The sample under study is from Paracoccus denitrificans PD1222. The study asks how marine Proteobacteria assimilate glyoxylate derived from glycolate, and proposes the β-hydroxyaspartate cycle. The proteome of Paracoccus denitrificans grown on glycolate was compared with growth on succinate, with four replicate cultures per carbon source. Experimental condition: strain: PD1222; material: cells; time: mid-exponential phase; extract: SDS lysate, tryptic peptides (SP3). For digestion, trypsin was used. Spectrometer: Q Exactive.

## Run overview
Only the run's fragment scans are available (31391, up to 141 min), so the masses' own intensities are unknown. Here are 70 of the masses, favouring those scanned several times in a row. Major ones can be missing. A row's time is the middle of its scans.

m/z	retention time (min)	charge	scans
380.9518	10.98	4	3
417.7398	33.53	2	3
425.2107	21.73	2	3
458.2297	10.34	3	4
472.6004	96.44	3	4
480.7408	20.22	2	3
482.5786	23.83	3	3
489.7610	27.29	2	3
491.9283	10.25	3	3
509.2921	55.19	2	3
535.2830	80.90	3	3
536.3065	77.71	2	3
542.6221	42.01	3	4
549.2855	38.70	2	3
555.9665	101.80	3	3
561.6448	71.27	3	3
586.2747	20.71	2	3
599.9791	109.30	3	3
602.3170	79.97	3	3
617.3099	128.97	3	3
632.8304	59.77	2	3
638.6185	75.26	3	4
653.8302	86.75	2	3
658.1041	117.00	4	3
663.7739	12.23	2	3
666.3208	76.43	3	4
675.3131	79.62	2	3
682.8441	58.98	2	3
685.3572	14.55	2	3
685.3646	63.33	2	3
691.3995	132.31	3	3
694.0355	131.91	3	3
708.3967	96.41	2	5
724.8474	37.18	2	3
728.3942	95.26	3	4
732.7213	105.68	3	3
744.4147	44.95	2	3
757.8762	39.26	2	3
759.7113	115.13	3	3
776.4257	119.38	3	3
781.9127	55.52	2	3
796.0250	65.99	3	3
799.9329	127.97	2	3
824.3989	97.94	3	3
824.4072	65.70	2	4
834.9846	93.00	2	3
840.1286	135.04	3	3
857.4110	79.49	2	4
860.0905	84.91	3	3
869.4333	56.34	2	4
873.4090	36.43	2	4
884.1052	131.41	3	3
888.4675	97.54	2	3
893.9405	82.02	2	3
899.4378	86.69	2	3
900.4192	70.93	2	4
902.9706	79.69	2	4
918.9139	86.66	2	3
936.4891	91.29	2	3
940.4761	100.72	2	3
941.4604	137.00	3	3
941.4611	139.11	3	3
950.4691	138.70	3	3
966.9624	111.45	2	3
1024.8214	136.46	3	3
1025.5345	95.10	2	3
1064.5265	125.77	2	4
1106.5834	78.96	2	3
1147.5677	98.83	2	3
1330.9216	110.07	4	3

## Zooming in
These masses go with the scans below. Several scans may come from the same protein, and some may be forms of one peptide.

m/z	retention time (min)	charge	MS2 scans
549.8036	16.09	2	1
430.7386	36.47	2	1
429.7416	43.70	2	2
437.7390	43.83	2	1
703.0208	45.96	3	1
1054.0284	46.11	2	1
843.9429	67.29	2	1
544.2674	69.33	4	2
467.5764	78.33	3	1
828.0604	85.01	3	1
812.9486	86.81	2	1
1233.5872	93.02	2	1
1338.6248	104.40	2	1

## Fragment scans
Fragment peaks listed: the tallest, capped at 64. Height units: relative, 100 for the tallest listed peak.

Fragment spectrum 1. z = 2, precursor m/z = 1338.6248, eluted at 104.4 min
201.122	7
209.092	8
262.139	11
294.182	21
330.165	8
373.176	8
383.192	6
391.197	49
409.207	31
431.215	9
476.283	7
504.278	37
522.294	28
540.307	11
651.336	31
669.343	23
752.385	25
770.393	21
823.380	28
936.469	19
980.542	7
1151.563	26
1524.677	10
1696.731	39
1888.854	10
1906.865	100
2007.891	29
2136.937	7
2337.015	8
Assignment: EPISLETPIGDEEDSQLGDFIEDK
Confidence: 0.90
Source protein: RNA polymerase sigma factor RpoD (rpoD, A1B9E4)
What each peak is: 201.122 -> int(IS) | 209.092 -> b2-H2O | 262.139 -> y2 | 330.165 -> int(SLE) | 373.176 -> y3-H2O | 383.192 -> int(PIGD) | 409.207 -> b4-H2O | 431.215 -> int(SLET) | 522.294 -> b5-H2O | 540.307 -> b5 | 651.336 -> y5 | 669.343 -> b6 | 752.385 -> b7-H2O | 770.393 -> b7 | 823.380 -> y7 | 936.469 -> y8 | 980.542 -> b9 | 1151.563 -> y10 | 1524.677 -> y13 | 1696.731 -> y15 | 1888.854 -> y17-H2O | 1906.865 -> y17 | 2007.891 -> y18 | 2136.937 -> y19 | 2337.015 -> y21

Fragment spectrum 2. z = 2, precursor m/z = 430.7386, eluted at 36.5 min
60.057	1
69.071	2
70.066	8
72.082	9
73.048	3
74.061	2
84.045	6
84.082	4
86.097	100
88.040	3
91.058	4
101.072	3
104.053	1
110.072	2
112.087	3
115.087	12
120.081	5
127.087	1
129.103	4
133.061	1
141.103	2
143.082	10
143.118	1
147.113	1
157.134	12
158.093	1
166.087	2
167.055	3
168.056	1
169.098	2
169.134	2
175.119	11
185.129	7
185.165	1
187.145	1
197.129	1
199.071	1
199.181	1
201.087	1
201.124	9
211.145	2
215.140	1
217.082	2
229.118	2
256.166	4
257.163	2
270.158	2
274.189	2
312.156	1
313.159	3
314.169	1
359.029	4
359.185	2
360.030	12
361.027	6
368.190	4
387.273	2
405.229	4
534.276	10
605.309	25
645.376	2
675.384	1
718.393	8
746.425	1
Assignment: AAIAEMVR
Confidence: 0.99
Source protein: Methyltransferase type 11 (Pden_3913, A1B8Y5)
What each peak is: 72.082 -> immonium V | 84.045 -> immonium E-H2O | 86.097 -> immonium L/I | 104.053 -> immonium M | 112.087 -> immonium R-NH3 | 115.087 -> a2 | 143.082 -> b2 | 157.134 -> int(AI-CO) | 158.093 -> y1-NH3 | 175.119 -> y1 | 185.129 -> int(AI) | 201.087 -> int(AE) | 256.166 -> b3 | 257.163 -> y2-NH3 | 274.189 -> y2 | 314.169 -> int(IAE) | 405.229 -> y3 | 534.276 -> y4 | 605.309 -> y5 | 718.393 -> y6

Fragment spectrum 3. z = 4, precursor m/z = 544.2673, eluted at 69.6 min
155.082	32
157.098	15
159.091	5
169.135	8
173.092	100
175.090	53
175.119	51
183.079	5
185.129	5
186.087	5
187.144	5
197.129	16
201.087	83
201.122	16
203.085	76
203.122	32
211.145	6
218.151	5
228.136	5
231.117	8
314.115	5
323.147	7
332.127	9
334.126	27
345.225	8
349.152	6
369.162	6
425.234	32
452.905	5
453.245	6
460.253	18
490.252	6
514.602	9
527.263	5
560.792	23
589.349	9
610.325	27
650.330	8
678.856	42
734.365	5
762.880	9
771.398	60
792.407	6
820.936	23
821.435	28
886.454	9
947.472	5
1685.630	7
Assignment: AEMAMVGQHVGVDIEEFRR
Confidence: 0.99
Source protein: RNA polymerase sigma factor RpoD (rpoD, A1B9E4)
What each peak is: 157.098 -> int(VG) | 173.092 -> a2 | 175.090 -> int(MA-CO) | 175.119 -> y1 | 183.079 -> b2-H2O | 186.087 -> int(GQ) | 201.087 -> b2 | 203.085 -> int(MA) | 203.122 -> int(MV-CO) | 231.117 -> int(MV) | 314.115 -> b3-H2O | 323.147 -> int(GQH) | 332.127 -> b3 | 334.126 -> int(MAM) | 425.234 -> y6(2+) | 452.905 -> y11(3+) | 514.602 -> y13(3+) | 560.792 -> y9(2+) | 610.325 -> y10(2+) | 678.856 -> y11(2+) | 734.365 -> y12-NH3(2+) | 762.880 -> y13-NH3(2+) | 771.398 -> y13(2+) | 820.936 -> y14(2+) | 821.435 -> y14(2+)+i | 886.454 -> y15(2+) | 947.472 -> y7-NH3

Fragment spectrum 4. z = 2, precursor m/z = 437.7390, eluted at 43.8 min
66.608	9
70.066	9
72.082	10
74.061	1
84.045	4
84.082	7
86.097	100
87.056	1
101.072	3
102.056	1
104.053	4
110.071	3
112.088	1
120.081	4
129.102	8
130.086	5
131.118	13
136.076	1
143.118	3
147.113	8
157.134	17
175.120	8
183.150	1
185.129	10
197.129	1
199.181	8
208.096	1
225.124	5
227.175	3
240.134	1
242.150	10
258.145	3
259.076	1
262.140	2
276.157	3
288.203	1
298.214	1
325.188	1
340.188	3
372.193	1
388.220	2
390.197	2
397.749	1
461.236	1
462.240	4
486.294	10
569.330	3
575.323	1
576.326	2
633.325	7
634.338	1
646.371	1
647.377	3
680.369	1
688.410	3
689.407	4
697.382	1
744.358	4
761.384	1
Assignment: LQM[Oxidation]PLEK
Confidence: 0.99
Source protein: RNA polymerase sigma factor RpoD (rpoD, A1B9E4)
What each peak is: 70.066 -> immonium P | 84.045 -> immonium E-H2O | 84.082 -> immonium K-NH3 | 86.097 -> immonium L/I | 101.072 -> immonium Q | 102.056 -> immonium E | 104.053 -> immonium M | 129.102 -> y1-H2O | 130.086 -> y1-NH3 | 147.113 -> y1 | 225.124 -> b2-NH3 | 242.150 -> b2 | 258.145 -> y2-H2O | 276.157 -> y2 | 325.188 -> b3-CH4SO | 340.188 -> int(PLE) | 372.193 -> y6-H2O(2+) | 486.294 -> y4 | 569.330 -> y5-CH4SO | 633.325 -> y5 | 744.358 -> y6-NH3 | 761.384 -> y6

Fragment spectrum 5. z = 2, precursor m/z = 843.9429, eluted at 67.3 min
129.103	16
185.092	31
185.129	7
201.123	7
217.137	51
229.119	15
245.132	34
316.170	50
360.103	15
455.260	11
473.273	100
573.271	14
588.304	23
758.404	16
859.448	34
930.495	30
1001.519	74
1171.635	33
Assignment: MLAAEGIAATGIDPTQK
Confidence: 0.99
Source protein: Methyltransferase type 11 (Pden_3913, A1B8Y5)
What each peak is: 129.103 -> y1-H2O | 185.129 -> int(LA) | 201.123 -> int(ID-CO) | 217.137 -> a2 | 229.119 -> int(ID) | 245.132 -> b2 | 316.170 -> b3 | 455.260 -> y4-H2O | 473.273 -> y4 | 573.271 -> b6 | 588.304 -> y5 | 758.404 -> y7 | 859.448 -> y8 | 930.495 -> y9 | 1001.519 -> y10 | 1171.635 -> y12

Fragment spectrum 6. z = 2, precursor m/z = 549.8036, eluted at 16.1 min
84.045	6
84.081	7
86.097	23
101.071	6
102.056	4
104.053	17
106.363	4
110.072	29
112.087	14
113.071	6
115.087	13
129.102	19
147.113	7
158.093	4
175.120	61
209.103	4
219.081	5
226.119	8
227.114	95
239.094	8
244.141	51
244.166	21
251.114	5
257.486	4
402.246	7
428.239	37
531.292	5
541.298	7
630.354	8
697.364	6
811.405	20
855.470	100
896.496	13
Assignment: SRPQVENLR
Confidence: 0.99
Source protein: RNA polymerase sigma factor RpoD (rpoD, A1B9E4)
What each peak is: 84.045 -> immonium E-H2O | 86.097 -> immonium L/I | 101.071 -> immonium Q | 102.056 -> immonium E | 112.087 -> immonium R-NH3 | 158.093 -> y1-NH3 | 175.120 -> y1 | 226.119 -> int(PQ) | 227.114 -> b2-NH3 | 244.141 -> b2 | 402.246 -> y3 | 428.239 -> y7(2+) | 531.292 -> y4 | 541.298 -> precursor-NH3(2+) | 630.354 -> y5 | 697.364 -> b6 | 811.405 -> b7 | 855.470 -> y7

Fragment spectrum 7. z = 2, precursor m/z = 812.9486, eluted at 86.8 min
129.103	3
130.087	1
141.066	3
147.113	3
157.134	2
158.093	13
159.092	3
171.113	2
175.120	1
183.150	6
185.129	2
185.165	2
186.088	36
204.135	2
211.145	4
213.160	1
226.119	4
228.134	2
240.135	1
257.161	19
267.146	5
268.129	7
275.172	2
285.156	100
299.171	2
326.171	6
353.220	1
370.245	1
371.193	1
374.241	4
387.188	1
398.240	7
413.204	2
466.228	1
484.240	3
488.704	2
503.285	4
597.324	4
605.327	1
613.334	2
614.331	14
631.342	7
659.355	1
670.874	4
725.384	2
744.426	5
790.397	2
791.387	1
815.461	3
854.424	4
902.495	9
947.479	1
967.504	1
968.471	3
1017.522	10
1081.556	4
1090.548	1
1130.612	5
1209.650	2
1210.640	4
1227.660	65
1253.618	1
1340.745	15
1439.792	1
Assignment: NAVLPLDSAIQENLK
Confidence: 0.99
Source protein: RNA polymerase sigma factor RpoD (rpoD, A1B9E4)
What each peak is: 129.103 -> y1-H2O | 130.087 -> y1-NH3 | 147.113 -> y1 | 157.134 -> int(AI-CO) | 158.093 -> a2 | 171.113 -> int(AV) | 183.150 -> int(LP-CO) | 185.129 -> int(AI) | 185.165 -> int(VL-CO) | 186.088 -> b2 | 211.145 -> int(LP) | 213.160 -> int(VL) | 228.134 -> int(NL) | 257.161 -> a3 | 267.146 -> b3-H2O | 268.129 -> b3-NH3 | 285.156 -> b3 | 326.171 -> int(PLD) | 370.245 -> a4 | 371.193 -> int(IQE) | 374.241 -> y3 | 387.188 -> int(LDSA) | 398.240 -> b4 | 413.204 -> int(PLDS) | 484.240 -> int(PLDSA) | 503.285 -> y4 | 597.324 -> int(PLDSAI) | 605.327 -> y11-H2O(2+) | 613.334 -> y5-H2O | 614.331 -> y11(2+) | 631.342 -> y5 | 670.874 -> y12(2+) | 744.426 -> y6 | 815.461 -> y7 | 902.495 -> y8 | 1017.522 -> y9 | 1130.612 -> y10 | 1209.650 -> y11-H2O | 1210.640 -> y11-NH3 | 1227.660 -> y11 | 1340.745 -> y12

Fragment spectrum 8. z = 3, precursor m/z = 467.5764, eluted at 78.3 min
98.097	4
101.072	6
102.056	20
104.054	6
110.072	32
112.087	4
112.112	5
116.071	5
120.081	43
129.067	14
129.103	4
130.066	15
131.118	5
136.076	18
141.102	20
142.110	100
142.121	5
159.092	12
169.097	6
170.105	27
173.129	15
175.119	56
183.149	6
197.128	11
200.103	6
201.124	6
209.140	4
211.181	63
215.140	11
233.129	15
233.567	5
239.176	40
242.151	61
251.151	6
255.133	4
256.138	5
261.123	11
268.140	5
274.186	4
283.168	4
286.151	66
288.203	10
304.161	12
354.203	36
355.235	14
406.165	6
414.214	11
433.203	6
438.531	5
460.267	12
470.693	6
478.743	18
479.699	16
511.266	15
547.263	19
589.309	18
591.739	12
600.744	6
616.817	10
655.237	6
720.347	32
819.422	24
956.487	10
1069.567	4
Assignment: APYLHVMEWVR
Confidence: 0.99
Source protein: Methyltransferase type 11 (Pden_3913, A1B8Y5)
What each peak is: 102.056 -> immonium E | 104.054 -> immonium M | 110.072 -> immonium H | 112.087 -> immonium R-NH3 | 136.076 -> immonium Y | 141.102 -> a2 | 159.092 -> immonium W | 169.097 -> b2 | 175.119 -> y1 | 274.186 -> y2 | 286.151 -> y4-H2O(2+) | 304.161 -> a3 | 414.214 -> int(YLH) | 460.267 -> y3 | 478.743 -> y7(2+) | 511.266 -> int(PYLH) | 589.309 -> y4 | 616.817 -> y9(2+) | 720.347 -> y5 | 819.422 -> y6 | 956.487 -> y7 | 1069.567 -> y8

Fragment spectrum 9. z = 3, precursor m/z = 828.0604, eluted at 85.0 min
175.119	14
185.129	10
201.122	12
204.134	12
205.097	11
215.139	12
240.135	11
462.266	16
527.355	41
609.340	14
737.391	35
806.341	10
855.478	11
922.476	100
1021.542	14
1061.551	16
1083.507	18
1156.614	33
Assignment: FGIGM[Oxidation]NTDHTLEEVGQQFSVTR
Confidence: 0.90
Source protein: RNA polymerase sigma factor RpoD (rpoD, A1B9E4)
What each peak is: 175.119 -> y1 | 201.122 -> int(VT) | 205.097 -> b2 | 215.139 -> int(TL) | 462.266 -> y4 | 609.340 -> y5 | 737.391 -> y6 | 922.476 -> y8 | 1021.542 -> y9

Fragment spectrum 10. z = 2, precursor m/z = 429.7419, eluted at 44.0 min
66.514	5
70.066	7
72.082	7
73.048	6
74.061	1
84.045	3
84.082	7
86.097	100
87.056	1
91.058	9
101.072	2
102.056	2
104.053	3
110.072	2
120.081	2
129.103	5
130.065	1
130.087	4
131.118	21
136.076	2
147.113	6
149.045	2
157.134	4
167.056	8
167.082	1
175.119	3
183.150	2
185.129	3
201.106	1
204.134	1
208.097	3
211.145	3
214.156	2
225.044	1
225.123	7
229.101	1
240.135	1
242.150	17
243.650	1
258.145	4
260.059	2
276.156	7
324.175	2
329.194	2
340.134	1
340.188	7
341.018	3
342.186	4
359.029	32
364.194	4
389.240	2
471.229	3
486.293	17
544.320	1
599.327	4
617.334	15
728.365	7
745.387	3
Against scan 4, the neutral mass is about 15.99 Da lighter. The peaks in common include that scan's b2, y1, y2 and y4. Shifted by that mass: that scan's y5 to 617.334, y6 to 745.387.
Assignment: LQMPLEK
Confidence: 0.99
Source protein: RNA polymerase sigma factor RpoD (rpoD, A1B9E4)
What each peak is: 70.066 -> immonium P | 84.045 -> immonium E-H2O | 84.082 -> immonium K-NH3 | 86.097 -> immonium L/I | 101.072 -> immonium Q | 102.056 -> immonium E | 104.053 -> immonium M | 129.103 -> y1-H2O | 130.087 -> y1-NH3 | 147.113 -> y1 | 183.150 -> int(PL-CO) | 201.106 -> int(MP-CO) | 211.145 -> int(PL) | 214.156 -> a2 | 225.123 -> b2-NH3 | 229.101 -> int(MP) | 242.150 -> b2 | 243.650 -> y4(2+) | 258.145 -> y2-H2O | 276.156 -> y2 | 340.188 -> int(PLE) | 342.186 -> int(MPL) | 364.194 -> y6-H2O(2+) | 389.240 -> y3 | 471.229 -> int(MPLE) | 486.293 -> y4 | 599.327 -> y5-H2O | 617.334 -> y5 | 728.365 -> y6-NH3 | 745.387 -> y6

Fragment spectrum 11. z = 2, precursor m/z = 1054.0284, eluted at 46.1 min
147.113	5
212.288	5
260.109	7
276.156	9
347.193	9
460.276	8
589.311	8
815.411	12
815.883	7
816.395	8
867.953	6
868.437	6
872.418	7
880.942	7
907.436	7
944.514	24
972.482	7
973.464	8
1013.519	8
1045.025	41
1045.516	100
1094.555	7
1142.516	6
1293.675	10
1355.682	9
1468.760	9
Assignment: QMLHEIGREPTPEELAEK
Confidence: 0.99
Source protein: RNA polymerase sigma factor RpoD (rpoD, A1B9E4)
What each peak is: 147.113 -> y1 | 260.109 -> b2 | 276.156 -> y2 | 347.193 -> y3 | 460.276 -> y4 | 589.311 -> y5 | 815.411 -> y7 | 815.883 -> b14-NH3(2+) | 867.953 -> y15(2+) | 872.418 -> b15-NH3(2+) | 880.942 -> b15(2+) | 907.436 -> b16-H2O(2+) | 1013.519 -> y9 | 1045.025 -> precursor-H2O(2+) | 1045.516 -> precursor-NH3(2+) | 1094.555 -> b9 | 1355.682 -> y12 | 1468.760 -> y13

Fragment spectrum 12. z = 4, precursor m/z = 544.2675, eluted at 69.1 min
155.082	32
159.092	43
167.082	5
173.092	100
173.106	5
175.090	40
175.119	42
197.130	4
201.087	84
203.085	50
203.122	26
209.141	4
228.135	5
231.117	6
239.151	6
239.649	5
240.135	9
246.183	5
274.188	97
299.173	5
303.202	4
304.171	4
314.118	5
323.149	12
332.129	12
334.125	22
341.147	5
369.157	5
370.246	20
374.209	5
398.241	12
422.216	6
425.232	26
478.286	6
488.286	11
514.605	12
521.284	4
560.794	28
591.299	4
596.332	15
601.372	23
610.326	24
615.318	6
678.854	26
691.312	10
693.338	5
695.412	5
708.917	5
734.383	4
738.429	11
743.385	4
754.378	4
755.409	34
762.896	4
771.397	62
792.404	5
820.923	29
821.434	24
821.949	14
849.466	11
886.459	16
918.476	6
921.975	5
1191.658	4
The same precursor as scan 3. Recurring here: scan 3's y6(2+), y9(2+), y10(2+), y11(2+), y13(2+), y13(3+), y14(2+) and y15(2+).
Assignment: AEMAMVGQHVGVDIEEFRR
Confidence: 0.99
Source protein: RNA polymerase sigma factor RpoD (rpoD, A1B9E4)
What each peak is: 173.092 -> a2 | 175.090 -> int(MA-CO) | 175.119 -> y1 | 201.087 -> b2 | 203.085 -> int(MA) | 203.122 -> int(MV-CO) | 231.117 -> int(MV) | 239.649 -> y3(2+) | 304.171 -> y4(2+) | 314.118 -> b3-H2O | 323.149 -> int(GQH) | 332.129 -> b3 | 334.125 -> int(MAM) | 422.216 -> int(VGQH) | 425.232 -> y6(2+) | 478.286 -> y3 | 514.605 -> y13(3+) | 560.794 -> y9(2+) | 591.299 -> y15(3+) | 610.326 -> y10(2+) | 678.854 -> y11(2+) | 734.383 -> y12-NH3(2+) | 762.896 -> y13-NH3(2+) | 771.397 -> y13(2+) | 820.923 -> y14(2+) | 849.466 -> y6 | 886.459 -> y15(2+) | 921.975 -> y16(2+)
Probable second peptide in the scan: QKAELLGIKPENIHIVDVR/4 at m/z 543.82, with 274.188 -> y2 | 488.286 -> y4 | 601.372 -> y5 | 738.429 -> y6 | 1191.658 -> y10

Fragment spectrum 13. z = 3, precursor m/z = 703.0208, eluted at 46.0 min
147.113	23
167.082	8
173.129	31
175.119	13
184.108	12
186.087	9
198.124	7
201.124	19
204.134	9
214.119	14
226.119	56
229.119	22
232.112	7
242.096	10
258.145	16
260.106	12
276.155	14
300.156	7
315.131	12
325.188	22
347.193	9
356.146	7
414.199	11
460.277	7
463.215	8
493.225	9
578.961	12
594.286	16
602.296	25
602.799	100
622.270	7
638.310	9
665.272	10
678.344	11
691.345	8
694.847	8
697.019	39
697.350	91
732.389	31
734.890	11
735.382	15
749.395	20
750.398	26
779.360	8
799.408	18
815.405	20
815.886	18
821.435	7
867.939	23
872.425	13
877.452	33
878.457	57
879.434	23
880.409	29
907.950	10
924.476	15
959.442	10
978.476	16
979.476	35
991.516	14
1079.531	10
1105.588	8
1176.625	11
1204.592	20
Same neutral mass as scan 11, in a different charge state and at about the same time. Recurring here: scan 11's b2, y1, y2, y3, y4 and y15(2+).
Assignment: QMLHEIGREPTPEELAEK
Confidence: 0.99
Source protein: RNA polymerase sigma factor RpoD (rpoD, A1B9E4)
What each peak is: 147.113 -> y1 | 232.112 -> a2 | 242.096 -> b2-H2O | 258.145 -> y2-H2O | 260.106 -> b2 | 276.155 -> y2 | 300.156 -> int(EIG) | 347.193 -> y3 | 356.146 -> int(PEE) | 460.277 -> y4 | 493.225 -> b4-NH3 | 578.961 -> y15(3+) | 622.270 -> b5-NH3 | 638.310 -> b11-NH3(2+) | 678.344 -> y12(2+) | 697.019 -> precursor-H2O(3+) | 697.350 -> precursor-NH3(3+) | 734.890 -> y13(2+) | 799.408 -> y14(2+) | 815.886 -> b14-NH3(2+) | 867.939 -> y15(2+) | 872.425 -> b15-NH3(2+) | 907.950 -> b16-NH3(2+) | 924.476 -> y16(2+)

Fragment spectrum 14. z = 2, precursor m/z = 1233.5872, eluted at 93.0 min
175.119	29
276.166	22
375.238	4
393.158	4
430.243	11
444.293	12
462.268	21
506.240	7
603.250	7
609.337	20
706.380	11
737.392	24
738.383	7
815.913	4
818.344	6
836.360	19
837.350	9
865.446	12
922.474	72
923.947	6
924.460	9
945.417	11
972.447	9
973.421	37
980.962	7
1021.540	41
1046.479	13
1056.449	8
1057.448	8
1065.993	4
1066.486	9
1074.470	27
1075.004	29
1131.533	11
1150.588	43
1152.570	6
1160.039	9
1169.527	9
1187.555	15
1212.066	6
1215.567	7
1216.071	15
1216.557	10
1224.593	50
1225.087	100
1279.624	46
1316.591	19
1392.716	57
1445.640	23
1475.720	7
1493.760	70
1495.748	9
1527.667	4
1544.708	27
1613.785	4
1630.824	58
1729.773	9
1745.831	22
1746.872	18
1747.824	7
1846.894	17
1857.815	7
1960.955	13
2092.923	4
Against scan 9, the neutral mass is about 16.00 Da lighter. Shared peaks include scan 9's y1, y4, y5, y6, y8 and y9.
Assignment: FGIGMNTDHTLEEVGQQFSVTR
Confidence: 0.99
Source protein: RNA polymerase sigma factor RpoD (rpoD, A1B9E4)
What each peak is: 175.119 -> y1 | 276.166 -> y2 | 375.238 -> y3 | 462.268 -> y4 | 506.240 -> b5 | 603.250 -> b6-NH3 | 609.337 -> y5 | 737.392 -> y6 | 738.383 -> y13-H2O(2+) | 815.913 -> y14(2+) | 818.344 -> b8-H2O | 836.360 -> b8 | 865.446 -> y7 | 922.474 -> y8 | 923.947 -> y16(2+) | 972.447 -> y17-NH3(2+) | 973.421 -> b9 | 980.962 -> y17(2+) | 1021.540 -> y9 | 1046.479 -> b19(2+) | 1056.449 -> b10-H2O | 1057.448 -> b10-NH3 | 1065.993 -> y19-H2O(2+) | 1066.486 -> y19-NH3(2+) | 1074.470 -> b10 | 1075.004 -> y19(2+) | 1131.533 -> y20(2+) | 1150.588 -> y10 | 1160.039 -> y21(2+) | 1169.527 -> b11-H2O | 1187.555 -> b11 | 1224.593 -> precursor-H2O(2+) | 1225.087 -> precursor-NH3(2+) | 1279.624 -> y11 | 1316.591 -> b12 | 1392.716 -> y12 | 1445.640 -> b13 | 1493.760 -> y13 | 1527.667 -> b14-NH3 | 1544.708 -> b14 | 1613.785 -> y14-NH3 | 1630.824 -> y14 | 1729.773 -> b16 | 1745.831 -> y15 | 1846.894 -> y16 | 1857.815 -> b17 | 1960.955 -> y17

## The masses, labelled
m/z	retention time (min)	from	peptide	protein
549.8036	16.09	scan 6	SRPQVENLR	rpoD
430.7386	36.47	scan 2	AAIAEMVR	Methyltransferase type 11 (A1B8Y5)
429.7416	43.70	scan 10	LQMPLEK	rpoD
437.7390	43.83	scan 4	LQM[Oxidation]PLEK	rpoD
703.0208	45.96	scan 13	QMLHEIGREPTPEELAEK	rpoD
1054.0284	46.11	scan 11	QMLHEIGREPTPEELAEK	rpoD
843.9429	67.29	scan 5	MLAAEGIAATGIDPTQK	Methyltransferase type 11 (A1B8Y5)
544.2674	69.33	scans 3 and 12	AEMAMVGQHVGVDIEEFRR	rpoD
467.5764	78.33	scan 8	APYLHVMEWVR	Methyltransferase type 11 (A1B8Y5)
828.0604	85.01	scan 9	FGIGM[Oxidation]NTDHTLEEVGQQFSVTR	rpoD
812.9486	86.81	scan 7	NAVLPLDSAIQENLK	rpoD
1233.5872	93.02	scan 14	FGIGMNTDHTLEEVGQQFSVTR	rpoD
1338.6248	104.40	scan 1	EPISLETPIGDEEDSQLGDFIEDK	rpoD

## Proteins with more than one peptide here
- Scans 1, 3, 4, 6, 7, 9, 10, 11, 12, 13 and 14: 7 peptides of RNA polymerase sigma factor RpoD (rpoD, A1B9E4). These scans cover residues 384-411, 520-544, 554-592 and 614-635 of its 664 residues.
- Scans 2, 5 and 8: 3 peptides of Methyltransferase type 11 (Pden_3913, A1B8Y5). These scans cover residues 59-75, 121-128 and 221-231 of its 232 residues.